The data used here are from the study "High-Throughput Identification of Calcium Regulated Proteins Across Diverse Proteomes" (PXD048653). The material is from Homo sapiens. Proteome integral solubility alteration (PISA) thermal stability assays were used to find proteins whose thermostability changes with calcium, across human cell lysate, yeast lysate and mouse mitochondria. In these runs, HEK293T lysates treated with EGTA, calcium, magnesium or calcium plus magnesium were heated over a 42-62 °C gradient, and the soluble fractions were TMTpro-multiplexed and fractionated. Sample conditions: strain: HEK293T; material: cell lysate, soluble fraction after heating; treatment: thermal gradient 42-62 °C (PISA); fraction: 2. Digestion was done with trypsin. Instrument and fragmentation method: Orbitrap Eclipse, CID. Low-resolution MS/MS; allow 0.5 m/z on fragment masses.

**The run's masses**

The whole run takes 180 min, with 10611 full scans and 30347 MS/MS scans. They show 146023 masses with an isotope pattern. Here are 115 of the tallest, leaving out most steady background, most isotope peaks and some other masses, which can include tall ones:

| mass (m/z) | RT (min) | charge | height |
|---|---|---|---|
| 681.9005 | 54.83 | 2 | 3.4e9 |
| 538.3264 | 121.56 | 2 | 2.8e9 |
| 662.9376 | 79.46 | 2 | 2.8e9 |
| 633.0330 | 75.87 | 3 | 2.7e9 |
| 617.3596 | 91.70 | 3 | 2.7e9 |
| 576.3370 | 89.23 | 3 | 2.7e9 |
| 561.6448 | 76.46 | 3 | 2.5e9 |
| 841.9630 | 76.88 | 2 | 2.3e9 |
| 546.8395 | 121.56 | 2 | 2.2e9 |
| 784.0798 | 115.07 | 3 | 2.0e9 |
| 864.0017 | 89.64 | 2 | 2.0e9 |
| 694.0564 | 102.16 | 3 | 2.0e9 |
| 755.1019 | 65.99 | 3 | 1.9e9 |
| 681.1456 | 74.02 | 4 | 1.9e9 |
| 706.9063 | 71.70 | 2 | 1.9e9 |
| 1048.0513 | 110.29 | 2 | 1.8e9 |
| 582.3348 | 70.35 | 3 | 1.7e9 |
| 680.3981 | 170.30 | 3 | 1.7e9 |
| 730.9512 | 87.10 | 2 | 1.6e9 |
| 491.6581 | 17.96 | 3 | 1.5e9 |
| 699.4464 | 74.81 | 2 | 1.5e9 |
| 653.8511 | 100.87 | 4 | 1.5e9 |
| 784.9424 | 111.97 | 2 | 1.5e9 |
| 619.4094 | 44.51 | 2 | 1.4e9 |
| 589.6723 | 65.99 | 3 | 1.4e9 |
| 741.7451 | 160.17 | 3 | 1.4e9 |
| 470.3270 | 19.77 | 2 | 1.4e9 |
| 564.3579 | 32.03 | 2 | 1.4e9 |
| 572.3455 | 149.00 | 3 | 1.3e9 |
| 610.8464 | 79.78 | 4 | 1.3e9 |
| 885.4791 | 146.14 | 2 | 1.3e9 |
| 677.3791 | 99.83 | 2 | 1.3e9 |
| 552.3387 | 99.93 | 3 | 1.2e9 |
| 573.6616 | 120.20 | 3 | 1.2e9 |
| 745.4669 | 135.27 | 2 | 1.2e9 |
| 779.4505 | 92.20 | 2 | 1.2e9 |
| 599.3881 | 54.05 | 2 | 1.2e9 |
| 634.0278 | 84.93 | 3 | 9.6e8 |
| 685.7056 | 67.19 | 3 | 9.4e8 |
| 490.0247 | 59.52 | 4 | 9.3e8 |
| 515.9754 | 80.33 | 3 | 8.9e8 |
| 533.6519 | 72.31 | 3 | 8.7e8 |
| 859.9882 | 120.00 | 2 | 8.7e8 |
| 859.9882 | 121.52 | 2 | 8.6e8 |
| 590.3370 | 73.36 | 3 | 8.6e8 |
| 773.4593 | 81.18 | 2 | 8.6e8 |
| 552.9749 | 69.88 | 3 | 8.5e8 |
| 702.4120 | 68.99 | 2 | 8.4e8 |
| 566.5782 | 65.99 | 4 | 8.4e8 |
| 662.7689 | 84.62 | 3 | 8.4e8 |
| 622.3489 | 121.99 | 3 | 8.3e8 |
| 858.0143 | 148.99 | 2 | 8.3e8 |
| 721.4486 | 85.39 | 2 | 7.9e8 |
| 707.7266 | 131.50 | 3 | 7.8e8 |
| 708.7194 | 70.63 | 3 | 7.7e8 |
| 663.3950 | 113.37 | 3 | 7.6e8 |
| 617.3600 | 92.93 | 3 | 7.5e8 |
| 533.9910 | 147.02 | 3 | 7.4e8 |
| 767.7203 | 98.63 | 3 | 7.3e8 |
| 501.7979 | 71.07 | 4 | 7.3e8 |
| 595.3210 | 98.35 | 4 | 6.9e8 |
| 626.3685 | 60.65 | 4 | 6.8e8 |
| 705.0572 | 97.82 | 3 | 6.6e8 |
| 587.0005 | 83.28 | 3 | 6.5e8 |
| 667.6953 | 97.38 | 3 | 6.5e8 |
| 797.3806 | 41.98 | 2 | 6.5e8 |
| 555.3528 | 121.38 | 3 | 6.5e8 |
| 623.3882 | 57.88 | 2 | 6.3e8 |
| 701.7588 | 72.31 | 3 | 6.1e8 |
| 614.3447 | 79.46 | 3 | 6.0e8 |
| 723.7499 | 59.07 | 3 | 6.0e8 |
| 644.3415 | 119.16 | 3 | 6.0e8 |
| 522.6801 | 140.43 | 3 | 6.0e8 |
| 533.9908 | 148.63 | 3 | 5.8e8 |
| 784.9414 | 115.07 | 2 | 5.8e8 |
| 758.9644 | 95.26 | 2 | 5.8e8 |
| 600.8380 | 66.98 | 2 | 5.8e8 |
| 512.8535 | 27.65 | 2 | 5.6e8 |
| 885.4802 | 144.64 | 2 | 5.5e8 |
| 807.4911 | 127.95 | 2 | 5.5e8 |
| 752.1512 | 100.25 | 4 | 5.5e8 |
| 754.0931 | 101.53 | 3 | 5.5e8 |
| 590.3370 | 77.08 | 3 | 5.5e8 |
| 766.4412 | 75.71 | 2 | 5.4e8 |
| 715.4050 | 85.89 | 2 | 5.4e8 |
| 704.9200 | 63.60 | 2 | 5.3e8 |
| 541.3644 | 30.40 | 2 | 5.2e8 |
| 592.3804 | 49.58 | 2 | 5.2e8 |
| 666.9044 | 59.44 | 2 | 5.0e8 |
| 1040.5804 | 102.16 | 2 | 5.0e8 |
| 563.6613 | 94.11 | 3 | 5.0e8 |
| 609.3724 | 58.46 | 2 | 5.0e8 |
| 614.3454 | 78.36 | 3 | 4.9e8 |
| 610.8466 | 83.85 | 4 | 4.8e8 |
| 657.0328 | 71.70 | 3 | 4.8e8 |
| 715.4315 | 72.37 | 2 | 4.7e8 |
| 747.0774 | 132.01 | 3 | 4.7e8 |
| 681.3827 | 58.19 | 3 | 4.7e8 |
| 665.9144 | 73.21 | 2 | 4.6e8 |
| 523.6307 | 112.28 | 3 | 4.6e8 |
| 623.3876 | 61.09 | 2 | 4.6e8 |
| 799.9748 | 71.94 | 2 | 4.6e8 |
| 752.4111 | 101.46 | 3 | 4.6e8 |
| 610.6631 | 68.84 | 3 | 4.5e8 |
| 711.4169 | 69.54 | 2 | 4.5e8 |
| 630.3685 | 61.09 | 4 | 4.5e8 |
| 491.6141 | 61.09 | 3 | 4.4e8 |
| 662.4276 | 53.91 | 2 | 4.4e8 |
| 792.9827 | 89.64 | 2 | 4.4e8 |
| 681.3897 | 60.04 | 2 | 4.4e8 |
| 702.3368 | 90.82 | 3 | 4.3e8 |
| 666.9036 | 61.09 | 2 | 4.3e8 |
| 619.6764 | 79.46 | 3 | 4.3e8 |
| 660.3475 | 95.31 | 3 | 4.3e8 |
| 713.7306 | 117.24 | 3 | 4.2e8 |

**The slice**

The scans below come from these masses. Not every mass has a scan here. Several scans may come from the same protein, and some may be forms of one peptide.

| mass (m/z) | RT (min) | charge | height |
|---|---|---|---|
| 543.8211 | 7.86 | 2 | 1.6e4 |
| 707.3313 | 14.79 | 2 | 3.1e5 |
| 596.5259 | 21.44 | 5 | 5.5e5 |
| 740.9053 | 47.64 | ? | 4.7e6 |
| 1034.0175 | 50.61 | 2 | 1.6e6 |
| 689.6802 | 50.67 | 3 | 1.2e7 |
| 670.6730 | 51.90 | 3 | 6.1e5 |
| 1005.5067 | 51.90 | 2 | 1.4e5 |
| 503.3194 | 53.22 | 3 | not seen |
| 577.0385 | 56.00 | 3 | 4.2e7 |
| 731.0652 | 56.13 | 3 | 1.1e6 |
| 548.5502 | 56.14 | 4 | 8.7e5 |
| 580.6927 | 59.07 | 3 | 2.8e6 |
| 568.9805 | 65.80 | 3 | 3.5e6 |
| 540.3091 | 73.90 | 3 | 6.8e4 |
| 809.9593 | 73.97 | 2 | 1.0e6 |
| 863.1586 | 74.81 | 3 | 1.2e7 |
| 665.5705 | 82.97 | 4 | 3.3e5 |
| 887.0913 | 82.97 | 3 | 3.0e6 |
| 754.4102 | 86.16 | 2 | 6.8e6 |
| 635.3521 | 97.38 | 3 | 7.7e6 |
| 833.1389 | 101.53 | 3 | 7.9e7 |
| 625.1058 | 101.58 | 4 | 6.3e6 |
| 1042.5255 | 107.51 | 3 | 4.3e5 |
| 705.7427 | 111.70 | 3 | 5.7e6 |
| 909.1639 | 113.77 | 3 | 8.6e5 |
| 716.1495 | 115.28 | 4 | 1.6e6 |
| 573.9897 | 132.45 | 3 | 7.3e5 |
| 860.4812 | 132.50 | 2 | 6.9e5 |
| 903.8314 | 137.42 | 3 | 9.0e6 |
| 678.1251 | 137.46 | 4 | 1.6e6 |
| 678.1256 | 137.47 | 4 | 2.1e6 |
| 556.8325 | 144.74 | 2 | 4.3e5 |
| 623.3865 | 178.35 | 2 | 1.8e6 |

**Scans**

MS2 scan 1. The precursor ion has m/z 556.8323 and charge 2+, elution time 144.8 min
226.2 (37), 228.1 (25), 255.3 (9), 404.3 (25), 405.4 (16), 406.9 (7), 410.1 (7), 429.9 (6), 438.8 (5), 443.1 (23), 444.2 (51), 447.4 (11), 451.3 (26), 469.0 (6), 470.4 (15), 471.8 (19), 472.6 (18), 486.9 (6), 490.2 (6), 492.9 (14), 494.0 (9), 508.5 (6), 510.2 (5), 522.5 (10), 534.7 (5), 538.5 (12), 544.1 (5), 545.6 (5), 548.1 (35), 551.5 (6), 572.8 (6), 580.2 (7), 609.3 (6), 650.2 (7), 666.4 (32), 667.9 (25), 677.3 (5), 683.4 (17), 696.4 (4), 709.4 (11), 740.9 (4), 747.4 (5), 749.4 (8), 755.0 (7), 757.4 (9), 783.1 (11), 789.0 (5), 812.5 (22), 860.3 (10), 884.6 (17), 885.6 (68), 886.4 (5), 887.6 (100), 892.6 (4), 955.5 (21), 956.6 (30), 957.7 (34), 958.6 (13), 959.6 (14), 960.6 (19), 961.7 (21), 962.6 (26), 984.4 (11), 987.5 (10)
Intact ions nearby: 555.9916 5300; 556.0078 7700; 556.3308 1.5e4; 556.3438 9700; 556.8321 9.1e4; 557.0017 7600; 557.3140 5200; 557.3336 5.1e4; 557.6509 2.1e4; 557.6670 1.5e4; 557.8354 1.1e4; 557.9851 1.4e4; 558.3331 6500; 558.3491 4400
Candidate sequences: unassigned

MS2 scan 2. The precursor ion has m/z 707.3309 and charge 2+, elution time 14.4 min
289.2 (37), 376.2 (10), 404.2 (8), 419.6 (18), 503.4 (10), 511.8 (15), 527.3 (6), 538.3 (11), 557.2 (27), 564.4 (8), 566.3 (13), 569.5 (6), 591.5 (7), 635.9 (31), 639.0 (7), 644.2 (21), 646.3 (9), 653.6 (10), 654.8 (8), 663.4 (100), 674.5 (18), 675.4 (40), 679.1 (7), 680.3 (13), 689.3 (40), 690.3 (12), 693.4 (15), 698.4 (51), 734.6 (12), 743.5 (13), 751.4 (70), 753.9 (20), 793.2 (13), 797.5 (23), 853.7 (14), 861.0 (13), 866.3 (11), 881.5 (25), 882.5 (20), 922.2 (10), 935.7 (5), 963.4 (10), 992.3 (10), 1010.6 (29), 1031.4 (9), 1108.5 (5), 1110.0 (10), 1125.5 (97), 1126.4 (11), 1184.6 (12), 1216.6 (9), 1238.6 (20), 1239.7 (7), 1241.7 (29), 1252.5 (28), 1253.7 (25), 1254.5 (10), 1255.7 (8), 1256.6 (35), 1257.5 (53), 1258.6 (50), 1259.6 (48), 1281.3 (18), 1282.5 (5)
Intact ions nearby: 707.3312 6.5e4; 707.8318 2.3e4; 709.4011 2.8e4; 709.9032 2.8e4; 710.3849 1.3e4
Candidate sequences:
  [TMTpro]-ENDAFEDGGR [99%]
Source protein: Optineurin (OPTN, Q96CV9)
Annotated peaks: 289.2 is y3, 404.2 is y4, 680.3 is y6, 751.4 is y7, 376.2 is y7^2, 866.3 is y8, 663.4 is b3, 881.5 is b5, 1010.6 is b6, 1125.5 is b7, 963.4 is y9-17, 646.3 is b3-17, 1108.5 is b7-17, 698.4 is precursor-18^2, 1126.4 is b7 M+1

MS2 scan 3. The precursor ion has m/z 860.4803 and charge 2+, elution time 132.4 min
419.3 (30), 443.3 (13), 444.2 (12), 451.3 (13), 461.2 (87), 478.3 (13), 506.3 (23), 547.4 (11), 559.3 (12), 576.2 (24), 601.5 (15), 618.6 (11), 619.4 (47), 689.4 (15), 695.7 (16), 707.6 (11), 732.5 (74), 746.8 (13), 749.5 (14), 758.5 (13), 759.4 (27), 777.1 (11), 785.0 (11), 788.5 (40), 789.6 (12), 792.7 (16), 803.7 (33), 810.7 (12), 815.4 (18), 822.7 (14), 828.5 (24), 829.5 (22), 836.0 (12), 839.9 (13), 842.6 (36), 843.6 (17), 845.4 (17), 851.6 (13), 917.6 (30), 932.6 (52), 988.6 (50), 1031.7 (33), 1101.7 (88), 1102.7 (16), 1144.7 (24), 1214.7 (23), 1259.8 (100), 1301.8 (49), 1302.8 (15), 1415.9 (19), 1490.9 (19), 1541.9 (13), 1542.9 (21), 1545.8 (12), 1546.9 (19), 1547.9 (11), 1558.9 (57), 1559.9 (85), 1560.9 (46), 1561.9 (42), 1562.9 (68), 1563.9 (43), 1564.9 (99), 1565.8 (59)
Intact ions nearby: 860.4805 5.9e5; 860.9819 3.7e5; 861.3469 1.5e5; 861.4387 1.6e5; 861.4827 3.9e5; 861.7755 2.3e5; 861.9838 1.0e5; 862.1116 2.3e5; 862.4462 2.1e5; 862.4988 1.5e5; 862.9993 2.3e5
Candidate sequences:
  [TMTpro]-NSILAQ[Deamidated]VLDQSAR [99%]
Source protein: Programmed cell death protein 5 (PDCD5, O14737)
Annotated peaks: 461.2 is y4, 576.2 is y5, 689.4 is y6, 788.5 is y7, 917.6 is y8, 988.6 is y9, 1101.7 is y10, 1214.7 is y11, 1301.8 is y12, 419.3 is b1, 506.3 is b2, 619.4 is b3, 732.5 is b4, 803.7 is b5, 932.6 is b6, 1031.7 is b7, 1144.7 is b8, 1259.8 is b9, 1545.8 is b12, 443.3 is y4-18, 559.3 is y5-17, 601.5 is b3-18, 478.3 is a2, 851.6 is precursor-18^2, 789.6 is y7 M+1, 1102.7 is y10 M+1, 1302.8 is y12 M+1

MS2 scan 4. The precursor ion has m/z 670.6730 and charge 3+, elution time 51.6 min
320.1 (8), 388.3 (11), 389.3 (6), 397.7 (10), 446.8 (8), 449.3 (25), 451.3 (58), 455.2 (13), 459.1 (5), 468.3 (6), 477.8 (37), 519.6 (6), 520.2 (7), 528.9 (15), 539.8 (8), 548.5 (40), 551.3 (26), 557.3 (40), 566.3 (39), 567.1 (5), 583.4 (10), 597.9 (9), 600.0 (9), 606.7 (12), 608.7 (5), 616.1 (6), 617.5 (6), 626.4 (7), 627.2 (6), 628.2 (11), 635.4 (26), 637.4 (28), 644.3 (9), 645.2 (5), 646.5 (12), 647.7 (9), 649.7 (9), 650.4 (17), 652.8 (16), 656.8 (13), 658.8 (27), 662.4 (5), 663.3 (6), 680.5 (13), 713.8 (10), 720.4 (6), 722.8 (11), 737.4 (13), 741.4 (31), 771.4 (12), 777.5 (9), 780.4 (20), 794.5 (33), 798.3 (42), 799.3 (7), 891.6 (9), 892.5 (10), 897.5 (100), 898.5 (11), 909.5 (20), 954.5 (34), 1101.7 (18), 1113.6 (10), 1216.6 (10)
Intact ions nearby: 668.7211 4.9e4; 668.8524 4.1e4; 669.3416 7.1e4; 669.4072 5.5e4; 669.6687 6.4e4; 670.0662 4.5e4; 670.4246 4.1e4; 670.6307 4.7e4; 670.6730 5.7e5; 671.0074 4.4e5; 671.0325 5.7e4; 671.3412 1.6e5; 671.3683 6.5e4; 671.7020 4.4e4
Candidate sequences:
  [TMTpro]-YDSAGVGFDGGNDK[TMTpro] [99%]
Source protein: Glutamine--fructose-6-phosphate aminotransferase [isomerizing] 1 (GFPT1, Q06210)
Annotated peaks: 451.3 is y1, 566.3 is y2, 680.5 is y3, 737.4 is y4, 794.5 is y5, 397.7 is y5^2, 909.5 is y6, 455.2 is y6^2, 528.9 is y7^2, 1113.6 is y8, 557.3 is y8^2, 606.7 is y9^2, 635.4 is y10^2, 468.3 is b1, 583.4 is b2, 741.4 is b4, 798.3 is b5, 897.5 is b6, 954.5 is b7, 477.8 is b7^2, 1101.7 is b8, 551.3 is b8^2, 1216.6 is b9, 637.4 is b10^2, 722.8 is b12^2, 663.3 is y3-17, 720.4 is y4-17, 891.6 is y6-18, 597.9 is y9-18^2, 626.4 is y10-18^2, 600.0 is b9-18^2, 656.8 is b11-18^2, 780.4 is b5-18 or b13^2, 799.3 is b5 M+1, 898.5 is b6 M+1

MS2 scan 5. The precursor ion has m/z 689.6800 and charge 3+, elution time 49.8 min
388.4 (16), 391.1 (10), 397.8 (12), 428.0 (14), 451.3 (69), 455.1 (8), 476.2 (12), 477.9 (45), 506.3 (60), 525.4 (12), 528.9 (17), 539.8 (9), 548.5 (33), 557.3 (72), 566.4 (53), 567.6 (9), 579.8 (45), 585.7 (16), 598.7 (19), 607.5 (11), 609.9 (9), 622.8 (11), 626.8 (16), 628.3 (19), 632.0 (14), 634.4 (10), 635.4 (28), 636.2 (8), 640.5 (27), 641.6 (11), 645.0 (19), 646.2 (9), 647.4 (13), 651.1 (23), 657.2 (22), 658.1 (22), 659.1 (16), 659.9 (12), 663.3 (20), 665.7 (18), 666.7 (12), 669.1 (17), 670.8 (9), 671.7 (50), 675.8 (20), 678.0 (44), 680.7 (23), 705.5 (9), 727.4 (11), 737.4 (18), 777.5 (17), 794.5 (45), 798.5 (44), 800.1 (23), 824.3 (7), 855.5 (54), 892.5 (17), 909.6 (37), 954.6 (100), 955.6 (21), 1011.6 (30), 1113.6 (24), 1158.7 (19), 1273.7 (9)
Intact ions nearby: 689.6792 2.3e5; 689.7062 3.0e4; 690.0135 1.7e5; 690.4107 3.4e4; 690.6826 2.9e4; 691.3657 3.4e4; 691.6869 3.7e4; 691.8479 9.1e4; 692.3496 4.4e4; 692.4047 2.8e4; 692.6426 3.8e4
Compared with scan 4, the neutral mass is about 57.02 Da heavier. Shared peaks include scan 4's y4, y5, y5^2, y6, y7^2, y8, y8^2 and y10^2. Moved by the same mass: that scan's b1 to 525.4 (b2 here), b2 to 640.5 (b3 here), b4 to 798.5 (b5 here), b5 to 855.5 (b6 here), b6 to 954.6 (b7 here).
Candidate sequences:
  [TMTpro]-GYDSAGVGFDGGNDK[TMTpro] [99%]
Source protein: Glutamine--fructose-6-phosphate aminotransferase [isomerizing] 1 (GFPT1, Q06210)
Annotated peaks: 451.3 is y1, 566.4 is y2, 737.4 is y4, 794.5 is y5, 397.8 is y5^2, 909.6 is y6, 528.9 is y7^2, 1113.6 is y8, 557.3 is y8^2, 635.4 is y10^2, 670.8 is y11^2, 525.4 is b2, 640.5 is b3, 727.4 is b4, 798.5 is b5, 855.5 is b6, 954.6 is b7, 477.9 is b7^2, 1011.6 is b8, 506.3 is b8^2, 1158.7 is b9, 579.8 is b9^2, 1273.7 is b10, 777.5 is y5-17, 892.5 is y6-17, 628.3 is b10-18^2, 800.1 is b14-18^2, 567.6 is y2 M+1, 641.6 is b3 M+1, 955.6 is b7 M+1

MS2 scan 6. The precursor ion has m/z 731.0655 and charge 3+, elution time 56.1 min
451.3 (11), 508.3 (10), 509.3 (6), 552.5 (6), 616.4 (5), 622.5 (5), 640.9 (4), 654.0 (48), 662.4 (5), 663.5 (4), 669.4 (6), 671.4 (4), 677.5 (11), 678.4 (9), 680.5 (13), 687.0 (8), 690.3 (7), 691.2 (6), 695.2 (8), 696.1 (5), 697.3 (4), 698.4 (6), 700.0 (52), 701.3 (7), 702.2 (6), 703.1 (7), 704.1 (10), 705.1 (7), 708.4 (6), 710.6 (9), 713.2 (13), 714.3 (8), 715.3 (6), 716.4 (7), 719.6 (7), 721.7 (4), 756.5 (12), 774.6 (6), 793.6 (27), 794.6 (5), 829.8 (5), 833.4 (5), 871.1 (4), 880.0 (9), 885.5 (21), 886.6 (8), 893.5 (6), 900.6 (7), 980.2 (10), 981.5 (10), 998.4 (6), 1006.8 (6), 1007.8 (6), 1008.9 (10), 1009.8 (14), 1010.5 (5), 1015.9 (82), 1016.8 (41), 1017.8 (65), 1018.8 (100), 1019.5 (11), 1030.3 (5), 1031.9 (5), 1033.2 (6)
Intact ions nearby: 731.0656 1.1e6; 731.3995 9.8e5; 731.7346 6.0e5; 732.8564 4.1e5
Candidate sequences:
  [TMTpro]-SNYSELREDIQTK[TMTpro] [99%]
Source protein: LINE-1 retrotransposable element ORF1 protein (L1RE1, Q9UN81)
Annotated peaks: 451.3 is y1, 680.5 is y3, 793.6 is y4, 654.0 is y8^2, 508.3 is y10^3, 900.6 is y12^2, 669.4 is b3, 885.5 is b5, 700.0 is b9^2, 871.1 is b12^2, 756.5 is b4 or b10^2, 794.6 is y4 M+1, 886.6 is b5 M+1

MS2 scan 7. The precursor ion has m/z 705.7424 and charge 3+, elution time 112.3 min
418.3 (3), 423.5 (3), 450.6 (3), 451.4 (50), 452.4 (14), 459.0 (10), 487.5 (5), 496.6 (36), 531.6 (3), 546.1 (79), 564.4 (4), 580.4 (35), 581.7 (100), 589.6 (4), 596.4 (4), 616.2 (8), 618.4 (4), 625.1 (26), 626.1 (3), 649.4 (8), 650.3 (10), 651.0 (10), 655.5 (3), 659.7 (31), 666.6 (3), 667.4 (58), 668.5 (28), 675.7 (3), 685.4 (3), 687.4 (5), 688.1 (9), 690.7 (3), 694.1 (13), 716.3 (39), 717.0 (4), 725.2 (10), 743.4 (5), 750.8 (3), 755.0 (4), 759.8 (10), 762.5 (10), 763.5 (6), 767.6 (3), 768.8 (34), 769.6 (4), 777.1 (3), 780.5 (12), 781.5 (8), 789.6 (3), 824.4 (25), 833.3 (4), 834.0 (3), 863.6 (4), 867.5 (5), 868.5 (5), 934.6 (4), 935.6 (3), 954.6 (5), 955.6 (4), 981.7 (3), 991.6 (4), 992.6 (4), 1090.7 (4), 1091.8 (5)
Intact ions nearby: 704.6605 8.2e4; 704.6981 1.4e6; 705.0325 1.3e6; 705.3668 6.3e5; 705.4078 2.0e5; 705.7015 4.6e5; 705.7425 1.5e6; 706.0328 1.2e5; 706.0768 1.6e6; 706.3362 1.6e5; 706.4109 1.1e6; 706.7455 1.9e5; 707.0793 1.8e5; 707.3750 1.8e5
Candidate sequences:
  [TMTpro]-IASSVTAGVASSLSEK[TMTpro] [99%]
Source protein: Protein NEDD1 (NEDD1, Q8NHV4)
Annotated peaks: 451.4 is y1, 580.4 is y2, 667.4 is y3, 780.5 is y4, 867.5 is y5, 954.6 is y6, 418.3 is b1, 762.5 is b5, 863.6 is b6, 934.6 is b7, 991.6 is b8, 496.6 is b8^2, 1090.7 is b9, 546.1 is b9^2, 581.7 is b10^2, 625.1 is b11^2, 725.2 is b13^2, 768.8 is b14^2, 649.4 is y3-18, 659.7 is b12-18^2, 452.4 is y1 M+1, 781.5 is y4 M+1

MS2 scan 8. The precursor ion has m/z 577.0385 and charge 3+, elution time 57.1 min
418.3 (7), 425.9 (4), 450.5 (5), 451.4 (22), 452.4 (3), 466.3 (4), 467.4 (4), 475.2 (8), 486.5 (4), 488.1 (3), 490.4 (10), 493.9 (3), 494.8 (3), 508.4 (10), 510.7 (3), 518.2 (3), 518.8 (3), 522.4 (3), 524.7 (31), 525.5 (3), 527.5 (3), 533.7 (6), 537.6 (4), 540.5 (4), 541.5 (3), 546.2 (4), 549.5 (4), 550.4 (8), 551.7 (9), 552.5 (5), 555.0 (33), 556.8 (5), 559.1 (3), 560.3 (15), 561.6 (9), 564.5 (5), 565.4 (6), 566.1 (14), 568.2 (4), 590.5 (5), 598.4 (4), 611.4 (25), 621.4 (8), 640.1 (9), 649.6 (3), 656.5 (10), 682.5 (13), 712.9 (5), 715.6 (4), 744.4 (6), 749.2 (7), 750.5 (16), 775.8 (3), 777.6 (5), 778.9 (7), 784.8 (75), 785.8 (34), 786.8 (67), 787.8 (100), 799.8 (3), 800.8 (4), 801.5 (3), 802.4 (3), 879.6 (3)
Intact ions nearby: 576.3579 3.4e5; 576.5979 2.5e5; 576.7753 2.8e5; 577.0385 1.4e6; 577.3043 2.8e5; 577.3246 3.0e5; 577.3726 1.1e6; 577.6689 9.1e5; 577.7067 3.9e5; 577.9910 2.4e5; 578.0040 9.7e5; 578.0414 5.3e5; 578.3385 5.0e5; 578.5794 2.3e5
Candidate sequences:
  [TMTpro]-LK[TMTpro]EELGK[TMTpro] [60%]
  [TMTpro]-IK[TMTpro]EEAVK[TMTpro] [35%]
Source protein: Optineurin (OPTN, Q96CV9) (or a close relative), if the peptide is right
Annotated peaks, assuming the first: 451.4 is y1, 508.4 is y2, 621.4 is y3, 750.5 is y4, 879.6 is y5, 656.5 is y6^2, 418.3 is b1, 555.0 is b4^2, 611.4 is b5^2, 640.1 is b6^2, 490.4 is y2-18 or b3^2, 452.4 is y1 M+1

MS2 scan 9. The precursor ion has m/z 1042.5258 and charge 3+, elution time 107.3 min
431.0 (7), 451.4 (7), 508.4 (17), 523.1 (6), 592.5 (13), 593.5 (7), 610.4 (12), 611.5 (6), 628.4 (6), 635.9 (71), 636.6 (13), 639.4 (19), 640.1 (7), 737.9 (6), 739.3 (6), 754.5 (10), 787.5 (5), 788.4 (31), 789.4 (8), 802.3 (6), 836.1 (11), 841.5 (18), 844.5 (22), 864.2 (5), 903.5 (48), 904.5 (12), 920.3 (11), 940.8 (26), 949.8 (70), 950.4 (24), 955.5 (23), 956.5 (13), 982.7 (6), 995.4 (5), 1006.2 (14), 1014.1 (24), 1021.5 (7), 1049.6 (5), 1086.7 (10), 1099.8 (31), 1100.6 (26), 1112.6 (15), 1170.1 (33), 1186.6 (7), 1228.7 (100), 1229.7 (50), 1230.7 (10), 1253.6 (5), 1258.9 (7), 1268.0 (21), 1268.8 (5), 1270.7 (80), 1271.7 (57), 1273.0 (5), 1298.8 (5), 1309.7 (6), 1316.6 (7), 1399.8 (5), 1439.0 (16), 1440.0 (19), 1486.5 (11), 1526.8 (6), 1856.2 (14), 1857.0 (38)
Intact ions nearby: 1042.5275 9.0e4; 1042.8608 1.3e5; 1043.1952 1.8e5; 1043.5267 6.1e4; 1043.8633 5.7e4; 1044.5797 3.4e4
Candidate sequences:
  [TMTpro]-SLSPVDPVEPISNSEPSMNSDMGK[TMTpro] [99%]
Source protein: Vezatin (VEZT, Q9HBM0)
Annotated peaks: 451.4 is y1, 508.4 is y2, 639.4 is y3, 754.5 is y4, 841.5 is y5, 955.5 is y6, 1270.7 is y9, 635.9 is y9^2, 1399.8 is y10, 844.5 is y13^2, 949.8 is y15^2, 1014.1 is y16^2, 1268.0 is y21^2, 592.5 is b3, 788.4 is b5, 903.5 is b6, 1099.8 is b8, 1228.7 is b9, 1439.0 is b11, 864.2 is b14^2, 1856.2 is b15, 1186.6 is b20^2, 1309.7 is b22^2, 1253.6 is y9-17, 1258.9 is y21-18^2, 982.7 is b7-18, 789.4 is b5 M+1, 904.5 is b6 M+1, 956.5 is y6 M+1, 1100.6 is b8 M+1, 1229.7 is b9 M+1, 1271.7 is y9 M+1

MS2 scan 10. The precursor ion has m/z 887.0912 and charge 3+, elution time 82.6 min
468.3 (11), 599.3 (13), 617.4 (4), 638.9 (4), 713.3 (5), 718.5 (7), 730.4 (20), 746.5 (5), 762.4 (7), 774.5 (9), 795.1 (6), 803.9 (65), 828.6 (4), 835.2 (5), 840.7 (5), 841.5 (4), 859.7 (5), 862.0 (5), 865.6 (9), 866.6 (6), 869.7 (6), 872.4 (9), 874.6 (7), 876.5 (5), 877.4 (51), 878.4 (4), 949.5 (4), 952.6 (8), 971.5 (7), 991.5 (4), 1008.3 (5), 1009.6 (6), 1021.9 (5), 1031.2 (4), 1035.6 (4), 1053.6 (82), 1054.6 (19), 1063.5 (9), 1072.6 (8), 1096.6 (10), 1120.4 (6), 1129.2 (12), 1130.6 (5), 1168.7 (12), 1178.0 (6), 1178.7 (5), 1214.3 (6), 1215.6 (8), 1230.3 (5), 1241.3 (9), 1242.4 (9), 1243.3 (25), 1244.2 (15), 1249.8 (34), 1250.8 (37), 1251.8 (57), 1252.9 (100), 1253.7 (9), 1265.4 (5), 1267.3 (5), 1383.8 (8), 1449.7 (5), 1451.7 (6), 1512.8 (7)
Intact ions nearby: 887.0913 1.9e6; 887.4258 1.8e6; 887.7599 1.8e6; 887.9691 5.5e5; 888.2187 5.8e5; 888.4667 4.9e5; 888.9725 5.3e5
Candidate sequences:
  [TMTpro]-YMYDNRESQDTSFTTLVER [99%]
Source protein: Glutamine--fructose-6-phosphate aminotransferase [isomerizing] 1 (GFPT1, Q06210)
Annotated peaks: 617.4 is y5, 718.5 is y6, 865.6 is y7, 952.6 is y8, 1053.6 is y9, 1168.7 is y10, 1383.8 is y12, 1512.8 is y13, 835.2 is y14^2, 949.5 is y16^2, 1031.2 is y17^2, 1096.6 is y18^2, 468.3 is b1, 599.3 is b2, 762.4 is b3, 877.4 is b4, 991.5 is b5, 638.9 is b7^2, 746.5 is b9^2, 803.9 is b10^2, 971.5 is b13^2, 1072.6 is b15^2, 1129.2 is b16^2, 1178.7 is b17^2, 1243.3 is b18^2, 1035.6 is y9-18, 1130.6 is b6-17, 1063.5 is b15-18^2, 866.6 is y7 M+1, 878.4 is b4 M+1, 1054.6 is y9 M+1

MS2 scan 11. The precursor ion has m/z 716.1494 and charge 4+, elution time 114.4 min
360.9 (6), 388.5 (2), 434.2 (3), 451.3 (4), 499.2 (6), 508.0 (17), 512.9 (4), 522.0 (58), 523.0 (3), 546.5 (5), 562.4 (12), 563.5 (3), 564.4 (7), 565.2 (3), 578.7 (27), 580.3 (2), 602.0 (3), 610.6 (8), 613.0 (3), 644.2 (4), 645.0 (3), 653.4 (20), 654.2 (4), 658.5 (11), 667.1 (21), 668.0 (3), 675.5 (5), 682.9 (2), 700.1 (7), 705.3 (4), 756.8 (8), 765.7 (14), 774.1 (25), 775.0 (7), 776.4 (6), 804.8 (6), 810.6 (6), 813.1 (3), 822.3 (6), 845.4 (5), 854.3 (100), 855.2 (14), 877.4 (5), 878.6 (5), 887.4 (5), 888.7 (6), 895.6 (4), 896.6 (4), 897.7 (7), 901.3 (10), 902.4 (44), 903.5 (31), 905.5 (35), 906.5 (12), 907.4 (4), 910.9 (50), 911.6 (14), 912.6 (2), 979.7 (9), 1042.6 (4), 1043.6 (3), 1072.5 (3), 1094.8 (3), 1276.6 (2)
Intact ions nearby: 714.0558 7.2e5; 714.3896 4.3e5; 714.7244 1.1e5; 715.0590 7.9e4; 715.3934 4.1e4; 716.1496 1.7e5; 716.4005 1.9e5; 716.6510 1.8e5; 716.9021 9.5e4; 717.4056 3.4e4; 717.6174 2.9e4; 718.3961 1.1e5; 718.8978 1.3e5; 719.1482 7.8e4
Candidate sequences:
  [TMTpro]-EQLTEHLC[Carbamidomethyl]TIIQQNELRK[TMTpro] [99%]
Source protein: RAB6-interacting golgin (GORAB, Q5T7V8)
Annotated peaks: 451.3 is y1, 610.6 is y7^2, 667.1 is y8^2, 774.1 is y10^2, 854.3 is y11^2, 910.9 is y12^2, 653.4 is y13^3, 434.2 is b1, 562.4 is b2, 675.5 is b3, 776.4 is b4, 905.5 is b5, 1042.6 is b6, 522.0 is b6^2, 578.7 is b7^2, 887.4 is b5-18, 658.5 is b8^2 or b3-17, 756.8 is b10-18^2 or b10-17^2, 563.5 is b2 M+1, 906.5 is b5 M+1

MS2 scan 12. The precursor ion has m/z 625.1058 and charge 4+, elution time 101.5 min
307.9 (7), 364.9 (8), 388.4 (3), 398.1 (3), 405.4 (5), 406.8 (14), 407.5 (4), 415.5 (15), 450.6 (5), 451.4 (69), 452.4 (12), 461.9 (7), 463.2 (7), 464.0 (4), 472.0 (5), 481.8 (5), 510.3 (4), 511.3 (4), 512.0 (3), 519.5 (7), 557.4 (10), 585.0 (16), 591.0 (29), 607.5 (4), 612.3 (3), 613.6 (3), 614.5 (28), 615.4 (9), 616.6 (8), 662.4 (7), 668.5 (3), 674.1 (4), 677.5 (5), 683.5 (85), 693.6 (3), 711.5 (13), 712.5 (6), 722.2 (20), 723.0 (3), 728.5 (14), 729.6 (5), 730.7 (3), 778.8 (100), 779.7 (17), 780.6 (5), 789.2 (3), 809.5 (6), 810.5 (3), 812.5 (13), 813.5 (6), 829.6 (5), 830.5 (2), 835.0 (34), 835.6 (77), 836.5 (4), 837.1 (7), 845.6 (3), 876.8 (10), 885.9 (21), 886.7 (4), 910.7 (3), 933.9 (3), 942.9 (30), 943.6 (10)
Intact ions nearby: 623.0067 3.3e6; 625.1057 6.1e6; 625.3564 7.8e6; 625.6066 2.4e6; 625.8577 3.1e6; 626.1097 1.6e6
Candidate sequences:
  [TMTpro]-NNEFIVIHNGIITNYK[TMTpro] [99%]
Source protein: Glutamine--fructose-6-phosphate aminotransferase [isomerizing] 1 (GFPT1, Q06210)
Annotated peaks: 451.4 is y1, 614.5 is y2, 728.5 is y3, 364.9 is y3^2, 829.6 is y4, 415.5 is y4^2, 662.4 is b3, 809.5 is b4, 722.2 is b10^2, 778.8 is b11^2, 835.0 is b12^2, 885.9 is b13^2, 711.5 is y3-17, 812.5 is y4-17, 876.8 is b13-18^2, 942.9 is b14^2 or y5, 452.4 is y1 M+1, 615.4 is y2 M+1, 712.5 is y3-17 M+1, 729.6 is y3 M+1, 810.5 is b4 M+1, 813.5 is y4-17 M+1, 830.5 is y4 M+1

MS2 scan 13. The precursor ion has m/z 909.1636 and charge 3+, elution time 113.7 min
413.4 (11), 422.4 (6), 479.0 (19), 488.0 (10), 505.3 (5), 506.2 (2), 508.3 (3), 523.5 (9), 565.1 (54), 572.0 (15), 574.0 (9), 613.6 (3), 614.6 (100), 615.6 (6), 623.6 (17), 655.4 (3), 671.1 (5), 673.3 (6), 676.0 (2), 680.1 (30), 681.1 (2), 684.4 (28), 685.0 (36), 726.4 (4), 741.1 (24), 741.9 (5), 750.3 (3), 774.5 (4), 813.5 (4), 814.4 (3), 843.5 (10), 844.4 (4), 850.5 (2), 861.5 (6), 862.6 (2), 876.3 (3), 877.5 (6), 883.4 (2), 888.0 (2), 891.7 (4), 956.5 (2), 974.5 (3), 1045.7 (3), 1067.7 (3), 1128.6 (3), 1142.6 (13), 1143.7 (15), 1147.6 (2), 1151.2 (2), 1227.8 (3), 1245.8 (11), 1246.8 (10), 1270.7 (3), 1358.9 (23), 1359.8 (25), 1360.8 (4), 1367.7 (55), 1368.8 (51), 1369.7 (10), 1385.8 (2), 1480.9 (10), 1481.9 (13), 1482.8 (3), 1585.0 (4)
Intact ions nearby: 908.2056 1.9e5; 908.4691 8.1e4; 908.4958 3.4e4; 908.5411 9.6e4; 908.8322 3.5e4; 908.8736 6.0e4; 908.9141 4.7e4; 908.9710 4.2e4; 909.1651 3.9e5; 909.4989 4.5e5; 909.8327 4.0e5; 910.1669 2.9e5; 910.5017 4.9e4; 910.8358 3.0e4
Candidate sequences:
  [TMTpro]-EAPATSIATVLPQPMTSAM[Oxidation]GK[TMTpro] [99%]
Source protein: Protein NEDD1 (NEDD1, Q8NHV4)
Annotated peaks: 508.3 is y2, 726.4 is y4, 813.5 is y5, 1142.6 is y8, 572.0 is y8^2, 1270.7 is y9, 1367.7 is y10, 684.4 is y10^2, 1480.9 is y11, 741.1 is y11^2, 505.3 is b2, 673.3 is b4, 774.5 is b5, 861.5 is b6, 974.5 is b7, 488.0 is b7^2, 574.0 is b9^2, 1245.8 is b10, 623.6 is b10^2, 1358.9 is b11, 680.1 is b11^2, 843.5 is b6-18, 956.5 is b7-18, 1128.6 is b9-18, 1227.8 is b10-18, 614.6 is b10-18^2, 671.1 is b11-18^2, 523.5 is y7^2 or b8^2, 844.4 is b6-18 M+1, 862.6 is b6 M+1, 1246.8 is b10 M+1, 1359.8 is b11 M+1, 1368.8 is y10 M+1

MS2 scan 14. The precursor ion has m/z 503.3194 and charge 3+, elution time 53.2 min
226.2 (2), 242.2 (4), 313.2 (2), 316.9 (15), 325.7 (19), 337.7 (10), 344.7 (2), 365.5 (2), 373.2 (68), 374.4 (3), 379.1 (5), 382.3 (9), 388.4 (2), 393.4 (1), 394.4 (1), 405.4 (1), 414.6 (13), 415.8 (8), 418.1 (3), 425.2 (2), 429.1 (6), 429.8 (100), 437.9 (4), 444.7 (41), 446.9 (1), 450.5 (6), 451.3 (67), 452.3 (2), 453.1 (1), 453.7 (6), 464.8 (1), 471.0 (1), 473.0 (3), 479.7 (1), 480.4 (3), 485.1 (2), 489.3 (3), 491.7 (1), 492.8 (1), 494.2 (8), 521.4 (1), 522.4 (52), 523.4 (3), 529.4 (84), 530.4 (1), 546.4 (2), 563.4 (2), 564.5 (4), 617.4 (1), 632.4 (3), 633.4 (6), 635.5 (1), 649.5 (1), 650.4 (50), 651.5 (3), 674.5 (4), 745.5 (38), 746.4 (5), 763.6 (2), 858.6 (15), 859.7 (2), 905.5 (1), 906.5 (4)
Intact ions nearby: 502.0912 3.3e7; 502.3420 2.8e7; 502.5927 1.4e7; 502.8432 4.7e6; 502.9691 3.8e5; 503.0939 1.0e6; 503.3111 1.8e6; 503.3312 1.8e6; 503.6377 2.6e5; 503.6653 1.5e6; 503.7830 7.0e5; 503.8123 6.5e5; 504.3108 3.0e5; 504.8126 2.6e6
Candidate sequences:
  [TMTpro]-LQQAIQAK[TMTpro] [99%]
Source protein: Ataxin-1 (ATXN1, P54253)
Annotated peaks: 451.3 is y1, 522.4 is y2, 650.4 is y3, 325.7 is y3^2, 763.6 is y4, 382.3 is y4^2, 546.4 is b2, 674.5 is b3, 337.7 is b3^2, 745.5 is b4, 373.2 is b4^2, 858.6 is b5, 429.8 is b5^2, 494.2 is b6^2, 529.4 is b7^2, 632.4 is y3-18, 633.4 is y3-17, 452.3 is y1 M+1, 523.4 is y2 M+1, 651.5 is y3 M+1, 746.4 is b4 M+1, 859.7 is b5 M+1

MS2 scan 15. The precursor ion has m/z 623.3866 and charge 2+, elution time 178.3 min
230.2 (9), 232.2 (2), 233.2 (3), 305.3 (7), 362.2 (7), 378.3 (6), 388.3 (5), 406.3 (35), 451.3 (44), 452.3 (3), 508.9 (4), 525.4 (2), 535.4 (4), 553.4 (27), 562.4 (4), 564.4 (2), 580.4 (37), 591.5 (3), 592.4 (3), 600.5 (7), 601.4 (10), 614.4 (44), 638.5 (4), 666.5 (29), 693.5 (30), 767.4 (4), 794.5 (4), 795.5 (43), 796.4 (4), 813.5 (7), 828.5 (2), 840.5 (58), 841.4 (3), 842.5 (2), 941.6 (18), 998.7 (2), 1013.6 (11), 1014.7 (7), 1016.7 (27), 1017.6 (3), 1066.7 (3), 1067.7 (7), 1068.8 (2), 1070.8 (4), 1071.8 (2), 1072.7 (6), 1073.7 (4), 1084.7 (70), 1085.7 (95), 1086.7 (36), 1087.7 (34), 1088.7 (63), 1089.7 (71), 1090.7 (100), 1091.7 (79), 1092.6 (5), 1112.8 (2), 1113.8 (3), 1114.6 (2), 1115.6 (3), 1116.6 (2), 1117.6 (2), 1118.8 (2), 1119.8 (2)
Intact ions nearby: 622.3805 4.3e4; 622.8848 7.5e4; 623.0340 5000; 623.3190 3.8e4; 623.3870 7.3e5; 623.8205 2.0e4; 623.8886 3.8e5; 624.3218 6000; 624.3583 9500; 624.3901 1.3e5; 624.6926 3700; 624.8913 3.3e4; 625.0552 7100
Candidate sequences: unknown

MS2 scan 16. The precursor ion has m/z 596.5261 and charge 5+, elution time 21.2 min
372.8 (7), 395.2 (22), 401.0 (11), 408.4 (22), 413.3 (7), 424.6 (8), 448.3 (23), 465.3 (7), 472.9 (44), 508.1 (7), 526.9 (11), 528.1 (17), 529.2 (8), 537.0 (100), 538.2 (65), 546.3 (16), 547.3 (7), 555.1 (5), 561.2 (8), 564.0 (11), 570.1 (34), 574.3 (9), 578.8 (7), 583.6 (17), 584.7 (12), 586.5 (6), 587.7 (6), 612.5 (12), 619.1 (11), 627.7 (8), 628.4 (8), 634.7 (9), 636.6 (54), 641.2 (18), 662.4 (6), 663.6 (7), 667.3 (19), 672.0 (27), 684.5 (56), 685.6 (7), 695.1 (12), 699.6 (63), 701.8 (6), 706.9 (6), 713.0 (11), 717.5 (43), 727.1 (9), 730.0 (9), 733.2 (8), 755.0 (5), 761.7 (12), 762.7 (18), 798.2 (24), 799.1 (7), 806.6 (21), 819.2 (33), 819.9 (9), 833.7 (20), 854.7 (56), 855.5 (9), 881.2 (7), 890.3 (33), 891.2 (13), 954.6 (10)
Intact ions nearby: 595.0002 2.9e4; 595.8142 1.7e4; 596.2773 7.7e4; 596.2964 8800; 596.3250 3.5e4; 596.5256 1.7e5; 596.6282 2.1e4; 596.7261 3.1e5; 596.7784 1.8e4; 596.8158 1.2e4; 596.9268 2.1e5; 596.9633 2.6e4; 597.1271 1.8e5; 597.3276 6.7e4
Candidate sequences:
  LAELQAK[TMTpro]HGDPGDAAQQEAK[TMTpro]HR [99%]
Source protein: Programmed cell death protein 5 (PDCD5, O14737)
Annotated peaks: 372.8 is y3^2, 408.4 is y4^2, 472.9 is y5^2, 537.0 is y6^2, 672.0 is y9^2, 806.6 is y12^2, 641.2 is y15^3, 684.5 is b10^2, 733.2 is b11^2, 761.7 is b12^2, 819.2 is b13^2, 854.7 is b14^2, 570.1 is b14^3, 890.3 is b15^2, 636.6 is b16^3 or y8^2

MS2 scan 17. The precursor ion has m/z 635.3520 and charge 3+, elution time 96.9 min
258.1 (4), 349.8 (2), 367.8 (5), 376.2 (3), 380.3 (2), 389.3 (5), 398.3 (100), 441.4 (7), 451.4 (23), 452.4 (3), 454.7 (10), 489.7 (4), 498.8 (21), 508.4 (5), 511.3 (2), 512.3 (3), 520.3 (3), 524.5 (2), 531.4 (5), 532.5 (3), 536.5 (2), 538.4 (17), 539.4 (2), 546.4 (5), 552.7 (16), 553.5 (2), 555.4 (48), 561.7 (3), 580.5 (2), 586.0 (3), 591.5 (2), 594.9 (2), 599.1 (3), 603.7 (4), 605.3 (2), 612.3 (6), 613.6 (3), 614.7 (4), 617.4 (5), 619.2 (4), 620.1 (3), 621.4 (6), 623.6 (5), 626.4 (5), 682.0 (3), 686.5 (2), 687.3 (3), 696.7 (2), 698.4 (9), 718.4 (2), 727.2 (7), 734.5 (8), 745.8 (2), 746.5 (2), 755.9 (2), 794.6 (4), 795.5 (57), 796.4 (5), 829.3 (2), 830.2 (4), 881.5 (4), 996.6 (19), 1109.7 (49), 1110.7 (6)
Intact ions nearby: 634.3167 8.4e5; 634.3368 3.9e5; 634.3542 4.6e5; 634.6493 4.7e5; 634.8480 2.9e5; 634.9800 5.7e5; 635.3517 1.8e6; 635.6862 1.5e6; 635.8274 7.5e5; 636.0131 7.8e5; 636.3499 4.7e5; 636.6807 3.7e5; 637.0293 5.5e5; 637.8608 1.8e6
Candidate sequences:
  [TMTpro]-TSQLFDLPC[Carbamidomethyl]SK[TMTpro] [99%]
Source protein: Ataxin-1 (ATXN1, P54253)
Annotated peaks: 451.4 is y1, 538.4 is y2, 698.4 is y3, 349.8 is y3^2, 795.5 is y4, 398.3 is y4^2, 454.7 is y5^2, 512.3 is y6^2, 586.0 is y7^2, 621.4 is b3, 734.5 is b4, 881.5 is b5, 441.4 is b5^2, 996.6 is b6, 498.8 is b6^2, 1109.7 is b7, 555.4 is b7^2, 520.3 is y2-18, 452.4 is y1 M+1, 539.4 is y2 M+1, 796.4 is y4 M+1, 1110.7 is b7 M+1

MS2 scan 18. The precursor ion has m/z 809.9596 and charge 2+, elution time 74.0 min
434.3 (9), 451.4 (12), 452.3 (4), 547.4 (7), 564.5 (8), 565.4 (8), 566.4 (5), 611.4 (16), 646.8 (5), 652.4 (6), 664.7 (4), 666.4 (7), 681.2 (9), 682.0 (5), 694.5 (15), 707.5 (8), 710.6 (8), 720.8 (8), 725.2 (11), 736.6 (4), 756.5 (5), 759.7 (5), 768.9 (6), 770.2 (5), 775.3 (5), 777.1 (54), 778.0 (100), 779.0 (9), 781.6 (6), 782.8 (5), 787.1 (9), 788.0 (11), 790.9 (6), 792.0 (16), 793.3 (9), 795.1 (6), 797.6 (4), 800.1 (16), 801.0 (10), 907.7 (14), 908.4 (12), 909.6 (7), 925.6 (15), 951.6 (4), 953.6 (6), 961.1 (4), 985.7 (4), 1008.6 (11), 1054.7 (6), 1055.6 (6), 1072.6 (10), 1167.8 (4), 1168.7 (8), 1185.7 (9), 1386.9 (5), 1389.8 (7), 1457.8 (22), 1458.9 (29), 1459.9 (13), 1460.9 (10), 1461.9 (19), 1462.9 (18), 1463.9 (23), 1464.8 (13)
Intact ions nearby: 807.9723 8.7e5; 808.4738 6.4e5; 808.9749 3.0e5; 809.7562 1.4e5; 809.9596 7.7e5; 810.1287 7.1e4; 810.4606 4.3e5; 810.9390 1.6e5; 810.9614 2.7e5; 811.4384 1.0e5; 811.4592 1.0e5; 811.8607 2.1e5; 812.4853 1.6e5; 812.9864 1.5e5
Candidate sequences:
  [TMTpro]-ELFSQVC[Carbamidomethyl]K[TMTpro] [99%]
Source protein: Ubiquitin carboxyl-terminal hydrolase 16 (USP16, Q9Y5T5)
Annotated peaks: 451.4 is y1, 611.4 is y2, 710.6 is y3, 925.6 is y5, 1072.6 is y6, 1185.7 is y7, 434.3 is b1, 547.4 is b2, 694.5 is b3, 781.6 is b4, 909.6 is b5, 1008.6 is b6, 1168.7 is b7, 1054.7 is y6-18, 1167.8 is y7-18, 666.4 is a3, 452.3 is y1 M+1

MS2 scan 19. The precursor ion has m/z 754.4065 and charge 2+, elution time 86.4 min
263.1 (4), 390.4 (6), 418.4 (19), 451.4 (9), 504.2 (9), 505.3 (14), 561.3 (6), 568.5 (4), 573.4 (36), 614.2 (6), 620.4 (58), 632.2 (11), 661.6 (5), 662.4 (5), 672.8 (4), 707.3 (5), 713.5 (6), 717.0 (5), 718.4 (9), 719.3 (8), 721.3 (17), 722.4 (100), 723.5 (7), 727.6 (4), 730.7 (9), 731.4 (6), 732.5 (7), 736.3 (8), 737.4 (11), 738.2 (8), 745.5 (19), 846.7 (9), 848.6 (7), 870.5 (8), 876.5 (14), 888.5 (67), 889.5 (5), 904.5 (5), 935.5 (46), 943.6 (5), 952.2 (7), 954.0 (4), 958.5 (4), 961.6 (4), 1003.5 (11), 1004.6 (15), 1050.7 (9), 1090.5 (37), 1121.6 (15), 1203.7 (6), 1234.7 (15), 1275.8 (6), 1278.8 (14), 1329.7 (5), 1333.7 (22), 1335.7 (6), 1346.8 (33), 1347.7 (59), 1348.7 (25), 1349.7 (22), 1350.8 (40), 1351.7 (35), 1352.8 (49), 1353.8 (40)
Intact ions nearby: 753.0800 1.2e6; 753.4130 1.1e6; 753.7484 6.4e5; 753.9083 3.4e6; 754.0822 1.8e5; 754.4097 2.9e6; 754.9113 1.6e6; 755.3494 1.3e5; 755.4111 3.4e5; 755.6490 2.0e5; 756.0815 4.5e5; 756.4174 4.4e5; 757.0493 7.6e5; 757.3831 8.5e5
Candidate sequences:
  [TMTpro]-LSDEGEWLVR [99%]
Source protein: DNA polymerase subunit gamma-1 (POLG, P54098)
Annotated peaks: 573.4 is y4, 888.5 is y7, 1003.5 is y8, 1090.5 is y9, 418.4 is b1, 505.3 is b2, 620.4 is b3, 935.5 is b6, 1121.6 is b7, 1234.7 is b8, 1333.7 is b9, 870.5 is y7-18, 390.4 is a1, 745.5 is precursor-18^2, 889.5 is y7 M+1

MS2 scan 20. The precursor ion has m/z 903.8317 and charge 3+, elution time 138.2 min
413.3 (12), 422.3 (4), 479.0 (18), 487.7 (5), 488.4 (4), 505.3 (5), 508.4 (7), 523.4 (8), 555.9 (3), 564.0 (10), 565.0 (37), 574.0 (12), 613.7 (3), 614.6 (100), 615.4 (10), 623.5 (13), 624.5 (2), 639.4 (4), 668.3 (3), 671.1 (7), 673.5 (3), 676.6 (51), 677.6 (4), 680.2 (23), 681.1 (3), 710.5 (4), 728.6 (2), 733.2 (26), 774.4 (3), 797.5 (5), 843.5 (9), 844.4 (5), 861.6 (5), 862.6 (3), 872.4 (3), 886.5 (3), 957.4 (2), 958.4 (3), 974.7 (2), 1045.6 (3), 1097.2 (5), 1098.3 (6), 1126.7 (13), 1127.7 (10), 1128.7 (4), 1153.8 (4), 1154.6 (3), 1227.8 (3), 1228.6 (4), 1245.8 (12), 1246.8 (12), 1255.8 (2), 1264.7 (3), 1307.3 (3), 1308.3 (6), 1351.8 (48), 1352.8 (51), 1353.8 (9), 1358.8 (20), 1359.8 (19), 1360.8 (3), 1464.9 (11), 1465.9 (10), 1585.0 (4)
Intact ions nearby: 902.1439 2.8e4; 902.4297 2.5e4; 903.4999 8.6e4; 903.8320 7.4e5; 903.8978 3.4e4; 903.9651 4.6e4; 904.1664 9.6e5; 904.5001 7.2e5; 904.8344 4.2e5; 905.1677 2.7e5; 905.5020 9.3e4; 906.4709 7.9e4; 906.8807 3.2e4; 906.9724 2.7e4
Against scan 13, this peptide measures about 16.00 Da lighter. The peaks in common include that scan's b6, b7, b9^2, b10, b10^2, b11, b11^2 and y2. Moved by the same mass, divided by the ion's charge: scan 13's y4 to 710.5, y5 to 797.5, y8 to 1126.7, y8^2 to 564.0, y10 to 1351.8.
Candidate sequences:
  [TMTpro]-EAPATSIATVLPQPMTSAMGK[TMTpro] [99%]
Source protein: Protein NEDD1 (NEDD1, Q8NHV4)
Annotated peaks: 508.4 is y2, 639.4 is y3, 710.5 is y4, 797.5 is y5, 1126.7 is y8, 564.0 is y8^2, 1351.8 is y10, 676.6 is y10^2, 1464.9 is y11, 733.2 is y11^2, 505.3 is b2, 673.5 is b4, 774.4 is b5, 861.6 is b6, 974.7 is b7, 1045.6 is b8, 523.4 is b8^2, 574.0 is b9^2, 1245.8 is b10, 623.5 is b10^2, 1358.8 is b11, 680.2 is b11^2, 728.6 is b12^2, 843.5 is b6-18, 1227.8 is b10-18, 614.6 is b10-18^2, 671.1 is b11-18^2, 844.4 is b6-18 M+1, 862.6 is b6 M+1, 1127.7 is y8 M+1, 1246.8 is b10 M+1, 1359.8 is b11 M+1, 1465.9 is y11 M+1

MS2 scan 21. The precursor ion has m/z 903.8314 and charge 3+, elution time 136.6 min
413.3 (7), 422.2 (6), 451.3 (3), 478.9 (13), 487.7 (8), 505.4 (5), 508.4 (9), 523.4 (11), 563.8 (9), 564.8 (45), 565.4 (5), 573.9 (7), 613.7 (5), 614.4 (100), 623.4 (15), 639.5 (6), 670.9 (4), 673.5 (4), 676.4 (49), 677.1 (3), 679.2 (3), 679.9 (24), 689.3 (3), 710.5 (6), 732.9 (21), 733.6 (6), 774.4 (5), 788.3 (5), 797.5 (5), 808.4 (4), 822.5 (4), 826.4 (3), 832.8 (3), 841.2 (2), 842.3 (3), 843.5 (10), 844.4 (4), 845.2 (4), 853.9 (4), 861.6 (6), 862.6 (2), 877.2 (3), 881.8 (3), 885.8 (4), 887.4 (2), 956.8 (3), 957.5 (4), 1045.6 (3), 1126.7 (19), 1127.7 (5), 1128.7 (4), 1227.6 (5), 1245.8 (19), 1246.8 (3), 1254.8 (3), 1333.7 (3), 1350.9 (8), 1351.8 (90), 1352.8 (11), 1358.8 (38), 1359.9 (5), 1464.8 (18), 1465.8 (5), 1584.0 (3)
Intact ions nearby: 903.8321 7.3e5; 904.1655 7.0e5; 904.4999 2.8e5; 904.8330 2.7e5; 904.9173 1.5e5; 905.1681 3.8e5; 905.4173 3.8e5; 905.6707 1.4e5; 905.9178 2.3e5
Same precursor as scan 20, but 2 min earlier. Shared peaks include that scan's y4, y5, y8, y8^2, y10, y10^2, y11 and y11^2.
Candidate sequences:
  [TMTpro]-EAPATSIATVLPQPMTSAMGK[TMTpro] [99%]
Source protein: Protein NEDD1 (NEDD1, Q8NHV4)
Annotated peaks: 451.3 is y1, 508.4 is y2, 639.5 is y3, 710.5 is y4, 797.5 is y5, 1126.7 is y8, 563.8 is y8^2, 1254.8 is y9, 1351.8 is y10, 676.4 is y10^2, 1464.8 is y11, 732.9 is y11^2, 505.4 is b2, 673.5 is b4, 774.4 is b5, 861.6 is b6, 523.4 is b8^2, 1245.8 is b10, 623.4 is b10^2, 1358.8 is b11, 679.9 is b11^2, 1584.0 is b13, 841.2 is b14^2, 843.5 is b6-18, 614.4 is b10-18^2, 670.9 is b11-18^2, 844.4 is b6-18 M+1, 862.6 is b6 M+1, 1127.7 is y8 M+1, 1246.8 is b10 M+1, 1352.8 is y10 M+1, 1359.9 is b11 M+1, 1465.8 is y11 M+1

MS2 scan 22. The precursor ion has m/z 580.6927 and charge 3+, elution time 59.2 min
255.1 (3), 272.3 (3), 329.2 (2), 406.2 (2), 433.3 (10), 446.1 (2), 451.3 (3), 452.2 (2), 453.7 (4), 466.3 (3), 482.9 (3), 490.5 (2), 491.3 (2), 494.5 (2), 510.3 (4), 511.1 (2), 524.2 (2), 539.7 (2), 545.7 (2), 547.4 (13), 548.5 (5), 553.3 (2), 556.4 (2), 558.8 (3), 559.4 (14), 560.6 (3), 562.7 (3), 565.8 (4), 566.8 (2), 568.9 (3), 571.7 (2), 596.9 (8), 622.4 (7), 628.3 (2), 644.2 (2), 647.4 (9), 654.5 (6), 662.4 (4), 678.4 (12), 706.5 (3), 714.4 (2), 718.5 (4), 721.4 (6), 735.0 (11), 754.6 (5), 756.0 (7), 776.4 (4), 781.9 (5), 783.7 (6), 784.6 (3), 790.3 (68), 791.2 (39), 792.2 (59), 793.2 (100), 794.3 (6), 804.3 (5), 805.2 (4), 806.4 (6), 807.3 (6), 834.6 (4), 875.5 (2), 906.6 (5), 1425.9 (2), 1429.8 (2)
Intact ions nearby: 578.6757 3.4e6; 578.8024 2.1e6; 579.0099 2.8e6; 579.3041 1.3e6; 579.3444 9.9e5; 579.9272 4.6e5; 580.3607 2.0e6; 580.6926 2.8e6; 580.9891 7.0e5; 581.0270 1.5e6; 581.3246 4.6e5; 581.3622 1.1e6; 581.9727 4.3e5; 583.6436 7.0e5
Candidate sequences:
  [TMTpro]-QK[TMTpro]VEVYLPR [90%]
Source protein: Neuroserpin (SERPINI1, Q99574)
Annotated peaks: 272.3 is y2, 647.4 is y5, 776.4 is y6, 875.5 is y7, 654.5 is y8^2, 433.3 is b1, 482.9 is b3^2, 547.4 is b4^2, 596.9 is b5^2, 678.4 is b6^2, 735.0 is b7^2, 783.7 is b8^2, 255.1 is y2-17

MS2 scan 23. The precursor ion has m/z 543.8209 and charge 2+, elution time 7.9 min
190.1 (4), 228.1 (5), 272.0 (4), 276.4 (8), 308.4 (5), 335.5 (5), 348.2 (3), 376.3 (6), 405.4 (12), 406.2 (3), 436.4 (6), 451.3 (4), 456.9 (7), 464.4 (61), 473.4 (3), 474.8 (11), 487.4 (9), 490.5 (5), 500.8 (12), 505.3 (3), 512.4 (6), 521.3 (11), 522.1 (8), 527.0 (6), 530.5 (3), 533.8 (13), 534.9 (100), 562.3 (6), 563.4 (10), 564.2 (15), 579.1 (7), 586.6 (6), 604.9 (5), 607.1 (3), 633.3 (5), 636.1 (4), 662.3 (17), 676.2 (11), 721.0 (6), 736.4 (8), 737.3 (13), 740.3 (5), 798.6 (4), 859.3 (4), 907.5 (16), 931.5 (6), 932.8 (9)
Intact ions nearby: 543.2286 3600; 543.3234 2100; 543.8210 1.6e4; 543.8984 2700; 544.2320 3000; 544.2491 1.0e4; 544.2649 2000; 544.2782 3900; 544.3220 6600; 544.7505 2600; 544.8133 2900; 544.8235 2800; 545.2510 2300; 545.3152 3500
Candidate sequences: none found

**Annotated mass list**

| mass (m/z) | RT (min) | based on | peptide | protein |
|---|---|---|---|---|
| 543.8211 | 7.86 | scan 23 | unassigned | - |
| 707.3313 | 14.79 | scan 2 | [TMTpro]-ENDAFEDGGR | OPTN |
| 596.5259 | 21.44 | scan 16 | LAELQAK[TMTpro]HGDPGDAAQQEAK[TMTpro]HR | PDCD5 |
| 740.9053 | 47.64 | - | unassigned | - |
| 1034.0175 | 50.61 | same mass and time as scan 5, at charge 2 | [TMTpro]-GYDSAGVGFDGGNDK[TMTpro] | GFPT1 |
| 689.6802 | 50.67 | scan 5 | [TMTpro]-GYDSAGVGFDGGNDK[TMTpro] | GFPT1 |
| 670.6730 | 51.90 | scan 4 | [TMTpro]-YDSAGVGFDGGNDK[TMTpro] | GFPT1 |
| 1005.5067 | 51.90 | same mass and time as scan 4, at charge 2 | [TMTpro]-YDSAGVGFDGGNDK[TMTpro] | GFPT1 |
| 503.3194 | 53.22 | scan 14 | [TMTpro]-LQQAIQAK[TMTpro] | ATXN1 |
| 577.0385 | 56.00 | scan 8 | [TMTpro]-LK[TMTpro]EELGK[TMTpro] (uncertain) | OPTN (or a close relative), if the peptide is right |
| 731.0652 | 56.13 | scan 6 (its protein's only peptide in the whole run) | [TMTpro]-SNYSELREDIQTK[TMTpro] | L1RE1 (rests on one peptide) |
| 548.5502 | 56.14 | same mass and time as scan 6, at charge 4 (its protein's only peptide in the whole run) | [TMTpro]-SNYSELREDIQTK[TMTpro] | L1RE1 (rests on one peptide) |
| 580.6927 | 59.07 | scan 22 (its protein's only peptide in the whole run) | [TMTpro]-QK[TMTpro]VEVYLPR | SERPINI1 (rests on one peptide) |
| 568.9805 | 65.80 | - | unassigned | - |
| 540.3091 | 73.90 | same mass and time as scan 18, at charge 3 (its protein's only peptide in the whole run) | [TMTpro]-ELFSQVC[Carbamidomethyl]K[TMTpro] | USP16 (rests on one peptide) |
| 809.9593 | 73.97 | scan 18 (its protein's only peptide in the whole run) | [TMTpro]-ELFSQVC[Carbamidomethyl]K[TMTpro] | USP16 (rests on one peptide) |
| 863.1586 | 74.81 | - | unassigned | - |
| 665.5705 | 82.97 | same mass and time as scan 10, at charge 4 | [TMTpro]-YMYDNRESQDTSFTTLVER | GFPT1 |
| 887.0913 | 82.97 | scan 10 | [TMTpro]-YMYDNRESQDTSFTTLVER | GFPT1 |
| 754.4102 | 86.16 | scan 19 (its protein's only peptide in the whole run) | [TMTpro]-LSDEGEWLVR | POLG (rests on one peptide) |
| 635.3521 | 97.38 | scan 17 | [TMTpro]-TSQLFDLPC[Carbamidomethyl]SK[TMTpro] | ATXN1 |
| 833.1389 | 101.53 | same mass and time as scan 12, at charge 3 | [TMTpro]-NNEFIVIHNGIITNYK[TMTpro] | GFPT1 |
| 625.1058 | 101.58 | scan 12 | [TMTpro]-NNEFIVIHNGIITNYK[TMTpro] | GFPT1 |
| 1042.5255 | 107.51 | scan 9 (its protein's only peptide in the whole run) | [TMTpro]-SLSPVDPVEPISNSEPSMNSDMGK[TMTpro] | VEZT (rests on one peptide) |
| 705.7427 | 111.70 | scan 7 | [TMTpro]-IASSVTAGVASSLSEK[TMTpro] | NEDD1 |
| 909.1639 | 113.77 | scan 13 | [TMTpro]-EAPATSIATVLPQPMTSAM[Oxidation]GK[TMTpro] | NEDD1 |
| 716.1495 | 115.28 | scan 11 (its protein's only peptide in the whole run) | [TMTpro]-EQLTEHLC[Carbamidomethyl]TIIQQNELRK[TMTpro] | GORAB (rests on one peptide) |
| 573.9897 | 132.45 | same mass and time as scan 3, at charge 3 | [TMTpro]-NSILAQ[Deamidated]VLDQSAR | PDCD5 |
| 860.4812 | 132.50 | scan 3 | [TMTpro]-NSILAQ[Deamidated]VLDQSAR | PDCD5 |
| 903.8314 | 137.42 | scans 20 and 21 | [TMTpro]-EAPATSIATVLPQPMTSAMGK[TMTpro] | NEDD1 |
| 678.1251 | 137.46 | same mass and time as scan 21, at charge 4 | [TMTpro]-EAPATSIATVLPQPMTSAMGK[TMTpro] | NEDD1 |
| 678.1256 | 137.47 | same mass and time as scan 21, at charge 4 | [TMTpro]-EAPATSIATVLPQPMTSAMGK[TMTpro] | NEDD1 |
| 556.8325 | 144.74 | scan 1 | unassigned | - |
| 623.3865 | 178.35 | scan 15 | unassigned | - |

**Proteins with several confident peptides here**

- Scans 3 and 16: 2 peptides of Programmed cell death protein 5 (PDCD5, O14737). These scans cover residues 14-35 and 41-53 of its 125 residues.
- Scans 4, 5, 10 and 12: 4 peptides of Glutamine--fructose-6-phosphate aminotransferase [isomerizing] 1 (GFPT1, Q06210). These scans cover residues 34-48, 115-130 and 158-176 of its 699 residues.
- Scans 7, 13, 20 and 21: 2 peptides of Protein NEDD1 (NEDD1, Q8NHV4). These scans cover residues 343-363 and 555-570 of its 660 residues.
- Scans 14 and 17: 2 peptides of Ataxin-1 (ATXN1, P54253). These scans cover residues 314-321 and 665-675 of its 815 residues.